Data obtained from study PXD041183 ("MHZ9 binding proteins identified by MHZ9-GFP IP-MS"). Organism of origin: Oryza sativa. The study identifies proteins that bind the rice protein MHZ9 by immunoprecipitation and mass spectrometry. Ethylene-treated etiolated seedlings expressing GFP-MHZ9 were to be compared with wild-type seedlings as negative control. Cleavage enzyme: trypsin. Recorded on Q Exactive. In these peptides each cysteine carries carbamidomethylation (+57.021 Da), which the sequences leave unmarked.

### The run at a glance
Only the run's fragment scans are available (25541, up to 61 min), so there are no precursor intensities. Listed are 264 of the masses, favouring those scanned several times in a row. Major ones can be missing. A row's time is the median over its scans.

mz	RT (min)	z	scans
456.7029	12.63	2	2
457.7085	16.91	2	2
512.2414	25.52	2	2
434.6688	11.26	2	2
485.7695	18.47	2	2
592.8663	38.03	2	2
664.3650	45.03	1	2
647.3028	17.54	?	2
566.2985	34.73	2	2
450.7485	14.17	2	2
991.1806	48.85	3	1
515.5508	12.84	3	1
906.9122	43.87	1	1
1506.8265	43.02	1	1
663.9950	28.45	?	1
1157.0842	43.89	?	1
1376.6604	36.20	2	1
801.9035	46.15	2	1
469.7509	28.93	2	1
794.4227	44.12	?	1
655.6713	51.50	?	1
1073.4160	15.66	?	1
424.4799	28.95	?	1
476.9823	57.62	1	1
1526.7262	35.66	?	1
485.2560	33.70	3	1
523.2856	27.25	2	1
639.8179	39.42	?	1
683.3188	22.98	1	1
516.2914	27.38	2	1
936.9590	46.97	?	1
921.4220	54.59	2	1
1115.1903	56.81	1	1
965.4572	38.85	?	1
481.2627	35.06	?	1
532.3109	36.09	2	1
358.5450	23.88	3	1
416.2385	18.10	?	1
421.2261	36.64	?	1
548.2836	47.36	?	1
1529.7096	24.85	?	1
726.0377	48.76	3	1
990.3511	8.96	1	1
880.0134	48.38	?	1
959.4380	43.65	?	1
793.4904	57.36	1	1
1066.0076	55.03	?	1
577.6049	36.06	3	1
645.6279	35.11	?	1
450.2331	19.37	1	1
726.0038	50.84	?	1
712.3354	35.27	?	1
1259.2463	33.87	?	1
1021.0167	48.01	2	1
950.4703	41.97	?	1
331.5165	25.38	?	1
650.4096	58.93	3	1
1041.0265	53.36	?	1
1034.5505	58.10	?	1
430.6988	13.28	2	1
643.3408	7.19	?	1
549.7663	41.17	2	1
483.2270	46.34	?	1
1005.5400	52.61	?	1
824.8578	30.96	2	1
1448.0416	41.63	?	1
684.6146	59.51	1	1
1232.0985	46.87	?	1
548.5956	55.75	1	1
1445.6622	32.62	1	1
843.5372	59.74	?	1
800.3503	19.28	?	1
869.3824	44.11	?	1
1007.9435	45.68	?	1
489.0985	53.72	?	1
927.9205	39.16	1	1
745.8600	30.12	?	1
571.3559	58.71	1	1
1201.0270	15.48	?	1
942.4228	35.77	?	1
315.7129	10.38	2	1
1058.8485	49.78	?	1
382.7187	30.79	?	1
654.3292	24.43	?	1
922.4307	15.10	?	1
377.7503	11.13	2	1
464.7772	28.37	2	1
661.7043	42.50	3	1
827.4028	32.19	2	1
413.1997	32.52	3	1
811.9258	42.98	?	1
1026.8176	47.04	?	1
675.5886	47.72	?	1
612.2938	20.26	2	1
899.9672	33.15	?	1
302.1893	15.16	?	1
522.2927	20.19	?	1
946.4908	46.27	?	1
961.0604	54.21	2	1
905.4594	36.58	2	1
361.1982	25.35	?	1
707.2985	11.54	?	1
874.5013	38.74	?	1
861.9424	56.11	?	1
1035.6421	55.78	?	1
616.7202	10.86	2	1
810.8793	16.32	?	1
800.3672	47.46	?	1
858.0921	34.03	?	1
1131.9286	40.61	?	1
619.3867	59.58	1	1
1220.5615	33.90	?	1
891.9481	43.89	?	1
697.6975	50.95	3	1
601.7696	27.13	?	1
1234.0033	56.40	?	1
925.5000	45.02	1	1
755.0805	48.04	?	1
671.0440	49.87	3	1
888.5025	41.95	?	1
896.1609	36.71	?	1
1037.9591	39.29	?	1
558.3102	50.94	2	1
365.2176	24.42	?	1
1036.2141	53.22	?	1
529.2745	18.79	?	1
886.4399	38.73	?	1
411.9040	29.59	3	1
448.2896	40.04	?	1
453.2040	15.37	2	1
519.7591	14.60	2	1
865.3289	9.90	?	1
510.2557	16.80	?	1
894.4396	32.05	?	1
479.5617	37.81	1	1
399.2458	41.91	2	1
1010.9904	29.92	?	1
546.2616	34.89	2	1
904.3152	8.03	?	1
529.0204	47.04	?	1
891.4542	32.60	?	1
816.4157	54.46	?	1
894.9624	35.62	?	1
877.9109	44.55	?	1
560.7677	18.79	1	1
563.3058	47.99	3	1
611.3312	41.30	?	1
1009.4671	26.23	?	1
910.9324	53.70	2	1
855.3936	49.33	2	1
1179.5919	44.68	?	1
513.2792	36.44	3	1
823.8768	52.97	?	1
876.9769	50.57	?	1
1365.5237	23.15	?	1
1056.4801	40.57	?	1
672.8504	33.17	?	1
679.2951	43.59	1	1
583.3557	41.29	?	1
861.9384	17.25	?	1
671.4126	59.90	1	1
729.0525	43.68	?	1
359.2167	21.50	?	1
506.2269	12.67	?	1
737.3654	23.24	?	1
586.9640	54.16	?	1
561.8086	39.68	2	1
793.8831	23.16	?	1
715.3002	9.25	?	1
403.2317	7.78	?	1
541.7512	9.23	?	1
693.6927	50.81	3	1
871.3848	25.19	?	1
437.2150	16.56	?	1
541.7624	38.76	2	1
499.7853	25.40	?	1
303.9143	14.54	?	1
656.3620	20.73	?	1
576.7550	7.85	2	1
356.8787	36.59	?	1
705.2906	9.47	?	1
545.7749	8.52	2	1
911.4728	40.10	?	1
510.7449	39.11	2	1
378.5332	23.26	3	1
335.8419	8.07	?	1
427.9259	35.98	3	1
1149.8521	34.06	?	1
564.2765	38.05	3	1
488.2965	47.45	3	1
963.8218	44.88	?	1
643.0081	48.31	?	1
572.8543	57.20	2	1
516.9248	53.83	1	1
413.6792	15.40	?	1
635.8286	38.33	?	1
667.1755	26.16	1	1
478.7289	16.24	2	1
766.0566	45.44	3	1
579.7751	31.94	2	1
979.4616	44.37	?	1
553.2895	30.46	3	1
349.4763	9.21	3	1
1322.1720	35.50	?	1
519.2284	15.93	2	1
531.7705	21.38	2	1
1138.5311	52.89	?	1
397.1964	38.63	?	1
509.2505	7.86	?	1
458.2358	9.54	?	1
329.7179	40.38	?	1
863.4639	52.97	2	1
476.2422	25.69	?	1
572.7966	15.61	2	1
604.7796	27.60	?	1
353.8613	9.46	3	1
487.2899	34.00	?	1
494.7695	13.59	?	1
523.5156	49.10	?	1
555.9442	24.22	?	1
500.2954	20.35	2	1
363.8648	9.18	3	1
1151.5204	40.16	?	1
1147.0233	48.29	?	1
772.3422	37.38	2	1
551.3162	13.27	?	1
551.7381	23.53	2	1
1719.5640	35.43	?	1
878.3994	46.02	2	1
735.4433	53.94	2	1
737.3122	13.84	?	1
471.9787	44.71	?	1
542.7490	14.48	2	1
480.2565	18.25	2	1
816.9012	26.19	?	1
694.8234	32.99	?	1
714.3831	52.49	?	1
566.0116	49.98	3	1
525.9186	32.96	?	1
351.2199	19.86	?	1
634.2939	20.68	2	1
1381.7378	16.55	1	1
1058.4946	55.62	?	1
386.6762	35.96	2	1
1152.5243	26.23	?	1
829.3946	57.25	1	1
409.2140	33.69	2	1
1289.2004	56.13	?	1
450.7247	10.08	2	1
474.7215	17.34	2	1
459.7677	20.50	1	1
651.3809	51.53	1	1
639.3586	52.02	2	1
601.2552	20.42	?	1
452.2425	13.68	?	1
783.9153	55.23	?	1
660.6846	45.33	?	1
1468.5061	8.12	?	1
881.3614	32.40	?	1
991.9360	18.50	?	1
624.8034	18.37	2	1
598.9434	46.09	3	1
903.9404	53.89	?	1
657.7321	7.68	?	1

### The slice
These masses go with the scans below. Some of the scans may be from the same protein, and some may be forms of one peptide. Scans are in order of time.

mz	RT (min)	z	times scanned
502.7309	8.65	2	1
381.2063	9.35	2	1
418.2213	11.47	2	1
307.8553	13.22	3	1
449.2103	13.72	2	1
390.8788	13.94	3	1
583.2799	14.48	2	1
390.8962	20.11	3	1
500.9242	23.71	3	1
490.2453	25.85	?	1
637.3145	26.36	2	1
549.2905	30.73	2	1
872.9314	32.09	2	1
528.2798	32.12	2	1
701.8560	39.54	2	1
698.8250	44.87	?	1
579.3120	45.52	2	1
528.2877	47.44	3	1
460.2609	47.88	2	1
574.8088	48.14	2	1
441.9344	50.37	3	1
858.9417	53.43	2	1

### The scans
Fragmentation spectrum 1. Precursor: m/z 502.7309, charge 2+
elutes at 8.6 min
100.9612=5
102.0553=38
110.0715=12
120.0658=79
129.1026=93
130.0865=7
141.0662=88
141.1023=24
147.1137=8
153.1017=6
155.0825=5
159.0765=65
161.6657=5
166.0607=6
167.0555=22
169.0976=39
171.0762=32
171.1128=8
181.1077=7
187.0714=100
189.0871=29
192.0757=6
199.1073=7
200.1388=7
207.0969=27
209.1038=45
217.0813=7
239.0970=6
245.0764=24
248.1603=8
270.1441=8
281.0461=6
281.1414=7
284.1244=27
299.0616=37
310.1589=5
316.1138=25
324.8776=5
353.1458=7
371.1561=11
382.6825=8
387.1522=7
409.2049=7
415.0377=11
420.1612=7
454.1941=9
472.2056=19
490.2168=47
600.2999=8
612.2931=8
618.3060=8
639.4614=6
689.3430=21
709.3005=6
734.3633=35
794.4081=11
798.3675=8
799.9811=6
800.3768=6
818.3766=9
Best candidate: ADEAKPADST
ID confidence: secure
Alternative assignments: none
From: Uncharacterized protein (OsJ_29150, B9G3A1)
Peak labels: b2+ 187.07, y1+ 120.07, a2+ 159.08, y5+ 490.22, int. PA 169.10, y1-H2O+ 102.06, y2-H2O+ 189.09, int. PAD 284.12, y2+ 207.10, b3+ 316.11, int. PA-CO 141.10, int. DE 245.08, y7+ 689.34, y5-H2O+ 472.21, int. PADS 371.16, y8+ 818.38, y6+ 618.31, b6+ 612.29, b8+ 798.37, y6-H2O+ 600.30, b4+ 387.15, int. AK 200.14, int. DE-CO 217.08, y8-H2O+ 800.38

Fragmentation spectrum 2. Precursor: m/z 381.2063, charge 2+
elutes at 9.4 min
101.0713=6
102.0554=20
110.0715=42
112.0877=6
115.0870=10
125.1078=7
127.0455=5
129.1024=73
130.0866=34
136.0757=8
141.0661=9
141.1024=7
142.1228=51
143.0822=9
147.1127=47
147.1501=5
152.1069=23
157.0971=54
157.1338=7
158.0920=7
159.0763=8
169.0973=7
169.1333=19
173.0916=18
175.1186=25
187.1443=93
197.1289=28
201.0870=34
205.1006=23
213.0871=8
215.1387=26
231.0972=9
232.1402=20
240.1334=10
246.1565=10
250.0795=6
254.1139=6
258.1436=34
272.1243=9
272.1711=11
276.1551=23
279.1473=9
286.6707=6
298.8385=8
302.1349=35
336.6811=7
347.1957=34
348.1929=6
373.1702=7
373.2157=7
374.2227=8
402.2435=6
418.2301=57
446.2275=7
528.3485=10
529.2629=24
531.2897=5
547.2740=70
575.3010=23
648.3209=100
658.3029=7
Best candidate: LTEAAEK
ID confidence: secure
Alternative assignments: none
From: Uncharacterized protein (OsJ_17967, B9FK56)
Peak labels: y6+ 648.32, a2+ 187.14, y1-H2O+ 129.10, y5+ 547.27, y4+ 418.23, y1+ 147.11, int. TEA 302.13, y1-NH3+ 130.09, y3+ 347.20, y2-H2O+ 258.14, int. EA 201.09, b2-H2O+ 197.13, b2+ 215.14, y5-H2O+ 529.26, y2+ 276.16, immonium E 102.06, int. EA-CO 173.09, int. AA-CO 115.09, int. TE 231.10, int. EAA 272.12, int. AA 143.08, int. TE-H2O 213.09, int. TEAA 373.17, int. EAA-H2O 254.11

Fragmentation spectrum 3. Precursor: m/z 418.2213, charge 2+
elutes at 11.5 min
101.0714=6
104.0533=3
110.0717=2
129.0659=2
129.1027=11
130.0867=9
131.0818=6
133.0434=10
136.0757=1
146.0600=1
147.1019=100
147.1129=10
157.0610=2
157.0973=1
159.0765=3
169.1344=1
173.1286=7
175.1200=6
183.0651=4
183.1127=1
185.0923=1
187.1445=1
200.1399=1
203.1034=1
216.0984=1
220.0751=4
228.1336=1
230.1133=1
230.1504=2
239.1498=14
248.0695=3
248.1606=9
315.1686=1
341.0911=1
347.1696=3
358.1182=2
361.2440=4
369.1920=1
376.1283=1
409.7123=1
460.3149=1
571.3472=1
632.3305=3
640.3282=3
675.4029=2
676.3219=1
Best candidate: CSQVITK
ID confidence: secure
Alternative assignments: none
From: Coatomer subunit gamma-1 (Os03g0227000, Q8H852)
Peak labels: y1-H2O+ 129.10, y1+ 147.11, a1+ 133.04, y2+ 248.16, y1-NH3+ 130.09, immonium Q 101.07, a2+ 220.08, y3+ 361.24, b2+ 248.07, b3-H2O+ 358.12, y6+ 675.40, y2-H2O+ 230.15, y4+ 460.31, b3+ 376.13, y5-NH3+ 571.35, int. SQV 315.17

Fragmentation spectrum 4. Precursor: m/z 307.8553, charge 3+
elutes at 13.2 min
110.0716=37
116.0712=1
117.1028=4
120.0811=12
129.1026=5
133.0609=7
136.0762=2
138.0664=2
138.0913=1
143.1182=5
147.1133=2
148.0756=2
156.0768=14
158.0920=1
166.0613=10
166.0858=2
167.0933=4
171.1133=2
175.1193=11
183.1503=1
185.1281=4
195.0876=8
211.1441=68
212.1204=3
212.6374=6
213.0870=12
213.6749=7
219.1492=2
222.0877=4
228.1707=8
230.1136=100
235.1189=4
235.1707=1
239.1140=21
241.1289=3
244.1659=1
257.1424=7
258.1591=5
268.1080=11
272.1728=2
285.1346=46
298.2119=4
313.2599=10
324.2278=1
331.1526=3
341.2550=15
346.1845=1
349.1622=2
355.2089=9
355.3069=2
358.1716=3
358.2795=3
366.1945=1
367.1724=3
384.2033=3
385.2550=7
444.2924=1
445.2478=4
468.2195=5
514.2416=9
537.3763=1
Best candidate: none found

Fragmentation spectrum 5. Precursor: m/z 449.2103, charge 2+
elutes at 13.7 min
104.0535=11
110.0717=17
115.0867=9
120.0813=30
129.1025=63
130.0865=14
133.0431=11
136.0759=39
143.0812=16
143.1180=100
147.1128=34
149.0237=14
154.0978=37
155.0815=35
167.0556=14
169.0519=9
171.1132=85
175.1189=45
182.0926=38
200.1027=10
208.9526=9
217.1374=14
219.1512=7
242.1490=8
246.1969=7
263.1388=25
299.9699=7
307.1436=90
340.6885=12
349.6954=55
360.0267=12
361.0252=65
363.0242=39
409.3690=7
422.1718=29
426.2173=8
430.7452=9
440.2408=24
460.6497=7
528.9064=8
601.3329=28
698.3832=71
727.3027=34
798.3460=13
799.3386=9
Best candidate: VAAAYDCK
ID confidence: secure
Alternative assignments: none
From: ERBB-3 BINDING PROTEIN 1 (Os05g0350500, Q5W6H1)
Peak labels: a2+ 143.12, y2+ 307.14, b2+ 171.11, y1-H2O+ 129.10, immonium Y 136.08, y1+ 147.11, y6+ 727.30, y3+ 422.17, y1-NH3+ 130.09, y7+ 798.35, immonium C(cam) 133.04, b3+ 242.15

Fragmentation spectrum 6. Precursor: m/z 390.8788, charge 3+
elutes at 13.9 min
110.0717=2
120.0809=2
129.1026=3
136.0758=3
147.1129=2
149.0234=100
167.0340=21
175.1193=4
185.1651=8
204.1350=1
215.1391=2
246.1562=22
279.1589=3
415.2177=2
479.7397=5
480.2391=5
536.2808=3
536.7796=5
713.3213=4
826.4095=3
Best candidate: VLETNRPDAR
ID confidence: secure
Alternative assignments: none
From: 26S proteasome non-ATPase regulatory subunit 6 (RPN7, Q8W425)
Peak labels: y2+ 246.16, a2+ 185.17, y8++ isotope 480.24, y8++ 479.74, y1+ 175.12, y9++ 536.28, y7++ 415.22

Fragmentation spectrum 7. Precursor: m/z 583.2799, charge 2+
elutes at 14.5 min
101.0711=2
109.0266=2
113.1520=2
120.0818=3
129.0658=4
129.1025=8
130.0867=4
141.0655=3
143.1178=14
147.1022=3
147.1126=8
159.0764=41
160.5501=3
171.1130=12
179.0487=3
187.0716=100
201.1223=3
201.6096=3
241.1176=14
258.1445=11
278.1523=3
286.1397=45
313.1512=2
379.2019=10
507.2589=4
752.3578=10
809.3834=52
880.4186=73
Best candidate: DAVAGGSTQTMK
ID confidence: secure
Alternative assignments: none
From: Uncharacterized protein (OsJ_17967, B9FK56)
Peak labels: b2+ 187.07, y9+ 880.42, y8+ 809.38, b3+ 286.14, a2+ 159.08, int. AV-CO 143.12, int. AV 171.11, a3+ 258.14, y3+ 379.20, y7+ 752.36, y1-H2O+ 129.10, y1+ 147.11, int. AG 129.07, y4+ 507.26, y1-NH3+ 130.09, y2+ 278.15, immonium Q 101.07

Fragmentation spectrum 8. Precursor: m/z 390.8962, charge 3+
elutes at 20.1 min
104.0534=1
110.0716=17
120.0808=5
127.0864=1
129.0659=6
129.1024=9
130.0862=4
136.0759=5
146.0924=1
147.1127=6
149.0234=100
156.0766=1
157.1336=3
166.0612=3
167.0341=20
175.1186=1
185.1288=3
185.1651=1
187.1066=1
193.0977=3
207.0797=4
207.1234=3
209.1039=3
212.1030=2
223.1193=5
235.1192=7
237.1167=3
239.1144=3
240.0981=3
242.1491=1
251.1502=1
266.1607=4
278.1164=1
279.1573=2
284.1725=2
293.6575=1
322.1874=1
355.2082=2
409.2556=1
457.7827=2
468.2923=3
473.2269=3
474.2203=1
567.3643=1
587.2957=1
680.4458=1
Best candidate: QQPHLVLAHK
ID confidence: secure
Alternative assignments: none
From: 26S proteasome non-ATPase regulatory subunit 6 (RPN7, Q8W425)
Peak labels: immonium H 110.07, y1-H2O+ 129.10, y1+ 147.11, y2-H2O+ 266.16, y1-NH3+ 130.09, b2-NH3+ 240.10, b2-H2O+ 239.11, b4-H2O++ 237.12, y4+ 468.29, b4-H2O+ 473.23, y2+ 284.17, y3+ 355.21, y8++ 457.78, int. LAH 322.19, b5-NH3+ 587.30, y7++ 409.26, y6+ 680.45, b5-H2O++ 293.66, y5+ 567.36

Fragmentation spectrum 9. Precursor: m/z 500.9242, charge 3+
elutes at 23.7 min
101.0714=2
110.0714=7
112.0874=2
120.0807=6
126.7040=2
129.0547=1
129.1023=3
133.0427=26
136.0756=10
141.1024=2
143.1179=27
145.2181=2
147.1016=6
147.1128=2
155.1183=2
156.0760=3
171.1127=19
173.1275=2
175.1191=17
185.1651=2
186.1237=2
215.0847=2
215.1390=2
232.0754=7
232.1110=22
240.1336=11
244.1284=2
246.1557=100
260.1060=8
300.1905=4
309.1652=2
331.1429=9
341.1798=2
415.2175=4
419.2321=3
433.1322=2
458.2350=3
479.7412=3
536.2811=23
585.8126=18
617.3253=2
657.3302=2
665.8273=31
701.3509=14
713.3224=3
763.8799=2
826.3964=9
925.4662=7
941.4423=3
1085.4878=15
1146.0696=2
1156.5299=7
Against scan 6, the neutral mass is about 330.14 Da heavier. Recurring here: that scan's y1+, y2+, y7++, y8++ and y9++.
Best candidate: VACVLETNRPDAR
ID confidence: secure
Alternative assignments: none
From: 26S proteasome non-ATPase regulatory subunit 6 (RPN7, Q8W425)
Peak labels: y2+ 246.16, y11++ 665.83, a2+ 143.12, immonium C(cam) 133.04, y9++ 536.28, int. CV-CO 232.11, b2+ 171.11, y10++ 585.81, y1+ 175.12, y12++ 701.35, b3+ 331.14, int. CV 260.11, int. AC 232.08, y7++ 415.22, y4+ 458.24, y8++ 479.74, y8-NH3+ 941.44, immonium R-NH3 112.09

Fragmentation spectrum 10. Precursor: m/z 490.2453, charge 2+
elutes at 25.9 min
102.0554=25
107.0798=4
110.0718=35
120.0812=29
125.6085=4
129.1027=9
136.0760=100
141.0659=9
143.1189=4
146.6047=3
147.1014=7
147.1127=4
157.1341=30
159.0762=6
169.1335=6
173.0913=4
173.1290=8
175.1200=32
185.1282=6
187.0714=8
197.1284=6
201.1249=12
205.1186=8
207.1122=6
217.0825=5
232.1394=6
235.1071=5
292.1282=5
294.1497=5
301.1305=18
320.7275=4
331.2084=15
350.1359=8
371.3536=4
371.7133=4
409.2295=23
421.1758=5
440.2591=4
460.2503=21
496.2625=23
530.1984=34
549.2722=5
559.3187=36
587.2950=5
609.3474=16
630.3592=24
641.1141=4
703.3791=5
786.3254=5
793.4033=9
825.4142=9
Best candidate: ADYAVEVGR
ID confidence: secure
Alternative assignments: none
From: Nucleoside diphosphate kinase 1 (NDKR, Q07661)
Peak labels: immonium Y 136.08, y5+ 559.32, y1+ 175.12, immonium E 102.06, y6+ 630.36, y4+ 460.25, y3+ 331.21, b2+ 187.07, b3+ 350.14, y2+ 232.14, a2+ 159.08, b4+ 421.18

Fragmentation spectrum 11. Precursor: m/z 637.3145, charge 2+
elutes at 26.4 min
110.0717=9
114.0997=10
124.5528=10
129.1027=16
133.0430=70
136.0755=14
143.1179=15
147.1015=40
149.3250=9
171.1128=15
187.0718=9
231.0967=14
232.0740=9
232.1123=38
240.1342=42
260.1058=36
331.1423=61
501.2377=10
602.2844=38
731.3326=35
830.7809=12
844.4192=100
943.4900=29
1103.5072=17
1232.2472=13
Compared with scan 9, this peptide measures about 227.14 Da lighter. Shared peaks include that scan's b2+ and b3+. Shifted by that mass: scan 9's y4+ to 231.10 (y2+ here).
Best candidate: VACVLETNRPD
ID confidence: secure
Alternative assignments: none
From: 26S proteasome non-ATPase regulatory subunit 6 (RPN7, Q8W425)
Peak labels: y7+ 844.42, immonium C(cam) 133.04, b3+ 331.14, int. CV-CO 232.11, y5+ 602.28, int. CV 260.11, y6+ 731.33, y8+ 943.49, y9+ 1103.51, b2+ 171.11, a2+ 143.12, y2+ 231.10, y4+ 501.24, int. AC 232.07

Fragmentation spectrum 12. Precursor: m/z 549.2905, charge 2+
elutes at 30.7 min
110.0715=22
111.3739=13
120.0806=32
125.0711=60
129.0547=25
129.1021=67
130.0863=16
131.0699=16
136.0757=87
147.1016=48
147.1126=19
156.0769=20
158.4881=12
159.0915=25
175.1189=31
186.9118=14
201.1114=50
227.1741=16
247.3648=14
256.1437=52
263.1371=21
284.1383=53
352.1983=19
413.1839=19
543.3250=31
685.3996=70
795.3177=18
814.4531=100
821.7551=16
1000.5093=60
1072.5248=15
Best candidate: PWEAAPGTIR
ID confidence: secure
Alternative assignments: none
From: Nucleoside diphosphate kinase 1 (NDKR, Q07661)
Peak labels: y8+ 814.45, y7+ 685.40, y9+ 1000.51, b2+ 284.14, a2+ 256.14, y5+ 543.33, y1+ 175.12, immonium W 159.09, b3+ 413.18

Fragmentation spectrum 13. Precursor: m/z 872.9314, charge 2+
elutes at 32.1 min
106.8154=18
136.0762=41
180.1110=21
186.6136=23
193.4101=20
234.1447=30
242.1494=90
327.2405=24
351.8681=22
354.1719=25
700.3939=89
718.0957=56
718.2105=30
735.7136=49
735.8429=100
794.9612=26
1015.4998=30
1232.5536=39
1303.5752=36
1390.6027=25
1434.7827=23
Best candidate: LAGLSAGCGEEPQQLSK
ID confidence: probable
Alternative assignments: none
From: Lysine--tRNA ligase (Os03g0586800, Q6F2U9)
Peak labels: b3+ 242.15, y6+ 700.39, y11+ 1232.55, y12+ 1303.58, y9+ 1015.50, y2+ 234.14, y13+ 1390.60

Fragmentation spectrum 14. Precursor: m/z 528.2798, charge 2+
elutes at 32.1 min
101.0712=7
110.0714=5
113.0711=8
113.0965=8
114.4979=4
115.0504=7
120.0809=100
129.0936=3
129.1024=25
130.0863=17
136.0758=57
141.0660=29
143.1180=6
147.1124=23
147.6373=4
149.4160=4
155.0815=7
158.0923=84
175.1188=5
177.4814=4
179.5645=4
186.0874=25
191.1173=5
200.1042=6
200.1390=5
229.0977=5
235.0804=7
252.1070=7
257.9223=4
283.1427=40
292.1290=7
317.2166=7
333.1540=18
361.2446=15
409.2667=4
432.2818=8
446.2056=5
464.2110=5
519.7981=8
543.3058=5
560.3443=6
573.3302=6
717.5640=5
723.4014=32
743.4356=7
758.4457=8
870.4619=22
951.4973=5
Best candidate: NAFYQATIK
ID confidence: secure
Alternative assignments: none
From: 26S proteasome non-ATPase regulatory subunit 6 (RPN7, Q8W425)
Peak labels: immonium F 120.08, a2+ 158.09, immonium Y 136.08, y6+ 723.40, b2+ 186.09, y1-H2O+ 129.10, y1+ 147.11, y7+ 870.46, b3+ 333.15, y1-NH3+ 130.09, y3+ 361.24, y4+ 432.28, int. YQ 292.13, immonium Q 101.07, int. QA 200.10, y5+ 560.34, int. YQAT 464.21

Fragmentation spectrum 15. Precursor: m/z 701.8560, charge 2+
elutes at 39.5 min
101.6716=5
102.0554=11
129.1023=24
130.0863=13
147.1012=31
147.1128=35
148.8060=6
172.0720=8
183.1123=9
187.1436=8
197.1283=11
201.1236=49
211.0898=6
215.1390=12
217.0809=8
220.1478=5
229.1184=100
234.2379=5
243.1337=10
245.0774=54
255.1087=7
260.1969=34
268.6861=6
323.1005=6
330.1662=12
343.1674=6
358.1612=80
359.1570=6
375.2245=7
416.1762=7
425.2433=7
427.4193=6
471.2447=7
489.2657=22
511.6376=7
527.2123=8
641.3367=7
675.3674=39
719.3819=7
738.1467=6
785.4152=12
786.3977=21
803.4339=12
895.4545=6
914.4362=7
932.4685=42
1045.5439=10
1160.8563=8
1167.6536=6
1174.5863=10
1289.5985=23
Best candidate: IDELEQSVNDLK
ID confidence: secure
Alternative assignments: none
From: Uncharacterized protein (OsJ_29150, B9G3A1)
Peak labels: b2+ 229.12, b3+ 358.16, int. DE 245.08, a2+ 201.12, y8+ 932.47, y6+ 675.37, y1+ 147.11, y2+ 260.20, y1-H2O+ 129.10, y4+ 489.27, y7-NH3+ 786.40, y1-NH3+ 130.09, int. EL-CO 215.14, y7-H2O+ 785.42, a3+ 330.17, immonium E 102.06, y9+ 1045.54, int. EL 243.13, y10+ 1174.59, int. DE-CO 217.08, int. SVND 416.18, b4+ 471.24, y3+ 375.22

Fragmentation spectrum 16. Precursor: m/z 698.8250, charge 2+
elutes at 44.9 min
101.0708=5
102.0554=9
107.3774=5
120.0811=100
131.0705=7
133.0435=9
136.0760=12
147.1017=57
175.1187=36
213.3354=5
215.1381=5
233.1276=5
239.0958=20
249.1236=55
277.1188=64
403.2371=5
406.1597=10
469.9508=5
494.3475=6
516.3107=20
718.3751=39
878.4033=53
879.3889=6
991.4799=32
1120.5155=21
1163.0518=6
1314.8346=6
Best candidate: FEELCSDLLDR
ID confidence: favoured
Alternative assignments: FEELCSDLIDR, outside chance
The sequence fits with Ile and with Leu.
From: Uncharacterized protein (OsJ_17967, B9FK56)
Peak labels (top candidate): immonium F 120.08, b2+ 277.12, a2+ 249.12, y7+ 878.40, y6+ 718.38, y1+ 175.12, y8+ 991.48, y9+ 1120.52, y4+ 516.31, b3+ 406.16, immonium C(cam) 133.04, immonium E 102.06, y3+ 403.24

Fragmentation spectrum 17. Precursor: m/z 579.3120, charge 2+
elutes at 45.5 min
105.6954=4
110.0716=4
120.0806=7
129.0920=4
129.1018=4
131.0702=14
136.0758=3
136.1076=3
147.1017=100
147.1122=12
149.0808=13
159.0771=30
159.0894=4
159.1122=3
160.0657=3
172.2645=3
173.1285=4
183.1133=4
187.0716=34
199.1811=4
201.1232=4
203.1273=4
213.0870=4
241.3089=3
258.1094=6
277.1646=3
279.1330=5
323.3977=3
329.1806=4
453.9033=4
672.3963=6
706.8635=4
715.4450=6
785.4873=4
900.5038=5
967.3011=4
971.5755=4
Best candidate: DAADIINNALK
ID confidence: secure
Alternative assignments: none
From: ERBB-3 BINDING PROTEIN 1 (Os05g0350500, Q5W6H1)
Peak labels: b2+ 187.07, a2+ 159.08, y1+ 147.11, b3+ 258.11, y6+ 672.40, y8+ 900.50, y7+ 785.49, y1-H2O+ 129.10

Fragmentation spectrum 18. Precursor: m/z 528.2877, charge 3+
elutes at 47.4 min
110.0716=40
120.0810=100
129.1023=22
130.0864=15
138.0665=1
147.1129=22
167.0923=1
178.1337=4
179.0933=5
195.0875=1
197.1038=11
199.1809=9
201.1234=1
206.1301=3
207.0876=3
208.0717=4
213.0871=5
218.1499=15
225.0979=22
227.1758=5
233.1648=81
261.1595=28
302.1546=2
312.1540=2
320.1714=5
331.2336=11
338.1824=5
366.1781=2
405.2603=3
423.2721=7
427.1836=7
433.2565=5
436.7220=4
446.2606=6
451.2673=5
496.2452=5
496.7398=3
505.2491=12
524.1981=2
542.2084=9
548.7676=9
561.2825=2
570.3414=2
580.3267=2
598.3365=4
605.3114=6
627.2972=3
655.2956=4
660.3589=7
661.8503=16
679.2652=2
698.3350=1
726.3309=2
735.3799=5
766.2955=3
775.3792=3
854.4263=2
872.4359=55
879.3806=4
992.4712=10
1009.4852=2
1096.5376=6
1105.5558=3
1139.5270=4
Best candidate: LFLLSHPDVDDLAK
ID confidence: secure
Alternative assignments: none
From: 26S proteasome non-ATPase regulatory subunit 6 (RPN7, Q8W425)
Peak labels: immonium F 120.08, a2+ 233.16, y8+ 872.44, immonium H 110.07, b2+ 261.16, y1-H2O+ 129.10, y1+ 147.11, int. SH 225.10, y12++ 661.85, y2+ 218.15, y1-NH3+ 130.09, y9++ 505.25, y3+ 331.23, int. SH-CO 197.10, y9-NH3+ 992.47, y10++ 548.77, int. PDVDD 542.21, int. LL-CO 199.18, y6+ 660.36, int. PDVD 427.18, y11++ 605.31, y10+ 1096.54, y4+ 446.26, int. LSH-H2O 320.17, y13++ 735.38, int. LSH 338.18, y9-H2O++ 496.25, int. PD 213.09, int. LL 227.18, int. LLSH 451.27, int. PDVDDL 655.30, y8++ 436.72, int. SH-H2O 207.09, y7+ 775.38, y9-NH3++ 496.74, int. PDV 312.15, y8-H2O+ 854.43, y9+ 1009.49, y5+ 561.28, y2-NH3+ 201.12

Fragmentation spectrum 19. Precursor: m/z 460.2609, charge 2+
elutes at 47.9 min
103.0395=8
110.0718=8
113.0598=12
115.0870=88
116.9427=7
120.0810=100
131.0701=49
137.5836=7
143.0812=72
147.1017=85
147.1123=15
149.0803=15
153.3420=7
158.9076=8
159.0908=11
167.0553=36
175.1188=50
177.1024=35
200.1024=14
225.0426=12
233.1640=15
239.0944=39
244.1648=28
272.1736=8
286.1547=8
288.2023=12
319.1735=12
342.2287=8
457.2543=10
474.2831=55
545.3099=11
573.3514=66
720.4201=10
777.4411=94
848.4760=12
Best candidate: AAGFVWLR
ID confidence: secure
Alternative assignments: none
From: Os06g0538900 protein (Os06g0538900, A0A0P0WXJ2)
Peak labels: immonium F 120.08, y6+ 777.44, a2+ 115.09, b2+ 143.08, y4+ 573.35, y3+ 474.28, y1+ 175.12, b3+ 200.10, y2+ 288.20, y7+ 848.48, immonium W 159.09, y5+ 720.42, y3-NH3+ 457.25, int. VW 286.15

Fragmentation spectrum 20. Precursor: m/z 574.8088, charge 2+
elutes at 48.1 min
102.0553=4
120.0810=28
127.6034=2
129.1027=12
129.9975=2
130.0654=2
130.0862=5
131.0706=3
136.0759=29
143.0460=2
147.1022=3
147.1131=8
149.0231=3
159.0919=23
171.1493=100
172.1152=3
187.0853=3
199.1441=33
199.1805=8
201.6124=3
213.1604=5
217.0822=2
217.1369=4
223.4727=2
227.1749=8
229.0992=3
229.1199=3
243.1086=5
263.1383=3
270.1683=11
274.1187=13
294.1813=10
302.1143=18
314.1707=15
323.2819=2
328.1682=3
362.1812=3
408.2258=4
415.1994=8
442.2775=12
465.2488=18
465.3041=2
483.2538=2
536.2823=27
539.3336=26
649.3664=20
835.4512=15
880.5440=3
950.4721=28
Best candidate: VVDWLAGNFK
ID confidence: secure
Alternative assignments: none
From: Uncharacterized protein (OsJ_17967, B9FK56)
Peak labels: a2+ 171.15, b2+ 199.14, y8+ 950.47, immonium F 120.08, y5+ 536.28, immonium W 159.09, y6+ 649.37, y4+ 465.25, int. DW 302.11, y7+ 835.45, b3+ 314.17, int. DW-CO 274.12, y1-H2O+ 129.10, y2+ 294.18, int. DWL 415.20, y1+ 147.11, int. AGN 243.11, y1-NH3+ 130.09, y3+ 408.23

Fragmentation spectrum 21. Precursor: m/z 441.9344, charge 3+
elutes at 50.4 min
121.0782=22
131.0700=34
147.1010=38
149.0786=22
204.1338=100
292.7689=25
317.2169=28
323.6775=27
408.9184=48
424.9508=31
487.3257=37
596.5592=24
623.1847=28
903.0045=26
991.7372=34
Best candidate: VVDAPEILAVIGK
ID confidence: probable
Alternative assignments: none
From: 26S proteasome non-ATPase regulatory subunit 6 (RPN7, Q8W425)
Peak labels: y2+ 204.13, y5+ 487.33, y3+ 317.22

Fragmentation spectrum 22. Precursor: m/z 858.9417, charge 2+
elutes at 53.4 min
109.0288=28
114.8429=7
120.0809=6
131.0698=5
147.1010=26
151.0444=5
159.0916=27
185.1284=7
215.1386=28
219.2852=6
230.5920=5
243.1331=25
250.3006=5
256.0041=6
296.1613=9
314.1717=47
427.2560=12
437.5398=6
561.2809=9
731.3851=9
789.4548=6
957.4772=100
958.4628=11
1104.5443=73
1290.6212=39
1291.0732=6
Best candidate: EIALWFPEGLAEWR
ID confidence: favoured
Alternative assignments: EIALWFPEGIAEWR, outside chance
The sequence fits with Ile and with Leu.
From: Nucleoside diphosphate kinase 1 (NDKR, Q07661)
Peak labels (top candidate): y8+ 957.48, y9+ 1104.54, b3+ 314.17, y10+ 1290.62, a2+ 215.14, immonium W 159.09, b2+ 243.13, b4+ 427.26, y6+ 731.39, y4+ 561.28, b3-H2O+ 296.16, int. IA 185.13, immonium F 120.08

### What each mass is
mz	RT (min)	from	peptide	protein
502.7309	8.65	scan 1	ADEAKPADST	Uncharacterized protein (B9G3A1)
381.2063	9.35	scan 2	LTEAAEK	Uncharacterized protein (B9FK56)
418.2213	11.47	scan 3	CSQVITK	Os03g0227000
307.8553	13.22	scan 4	no label	-
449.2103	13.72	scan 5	VAAAYDCK	ERBB-3 BINDING PROTEIN 1 (Q5W6H1)
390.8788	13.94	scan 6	VLETNRPDAR	RPN7
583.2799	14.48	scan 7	DAVAGGSTQTMK	Uncharacterized protein (B9FK56)
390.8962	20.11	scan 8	QQPHLVLAHK	RPN7
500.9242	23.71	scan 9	VACVLETNRPDAR	RPN7
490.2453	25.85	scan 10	ADYAVEVGR	NDKR
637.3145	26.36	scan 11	VACVLETNRPD	RPN7
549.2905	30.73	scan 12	PWEAAPGTIR	NDKR
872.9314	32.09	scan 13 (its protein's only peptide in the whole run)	LAGLSAGCGEEPQQLSK	Os03g0586800 (rests on one peptide)
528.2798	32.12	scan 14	NAFYQATIK	RPN7
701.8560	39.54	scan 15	IDELEQSVNDLK	Uncharacterized protein (B9G3A1)
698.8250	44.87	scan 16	FEELCSDLLDR (I or L uncertain)	Uncharacterized protein (B9FK56)
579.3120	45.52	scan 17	DAADIINNALK	ERBB-3 BINDING PROTEIN 1 (Q5W6H1)
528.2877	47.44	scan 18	LFLLSHPDVDDLAK	RPN7
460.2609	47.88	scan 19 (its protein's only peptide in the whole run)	AAGFVWLR	Os06g0538900 protein (A0A0P0WXJ2) (rests on one peptide)
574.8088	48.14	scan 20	VVDWLAGNFK	Uncharacterized protein (B9FK56)
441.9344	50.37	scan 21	VVDAPEILAVIGK	RPN7
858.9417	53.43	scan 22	EIALWFPEGLAEWR (I or L uncertain)	NDKR

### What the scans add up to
- Scans 1 and 15: 2 peptides of Uncharacterized protein (OsJ_29150, B9G3A1). These scans cover residues 547-558 and 570-579 of its 579 residues.
- Scans 2, 7, 16 and 20: 4 peptides of Uncharacterized protein (OsJ_17967, B9FK56). These scans cover residues 279-288, 305-311, 348-358 and 617-628 of its 689 residues.
- Scans 5 and 17: 2 peptides of ERBB-3 BINDING PROTEIN 1 (Os05g0350500, Q5W6H1). These scans cover residues 26-36 and 173-180 of its 393 residues.
- Scans 6, 8, 9, 11, 14, 18 and 21: 7 peptides of 26S proteasome non-ATPase regulatory subunit 6 (RPN7, Q8W425). These scans cover residues 11-34, 240-252 and 350-371 of its 389 residues.
- Scans 10, 12 and 22: 3 peptides of Nucleoside diphosphate kinase 1 (NDKR, Q07661). These scans cover residues 93-111 and 126-139 of its 149 residues.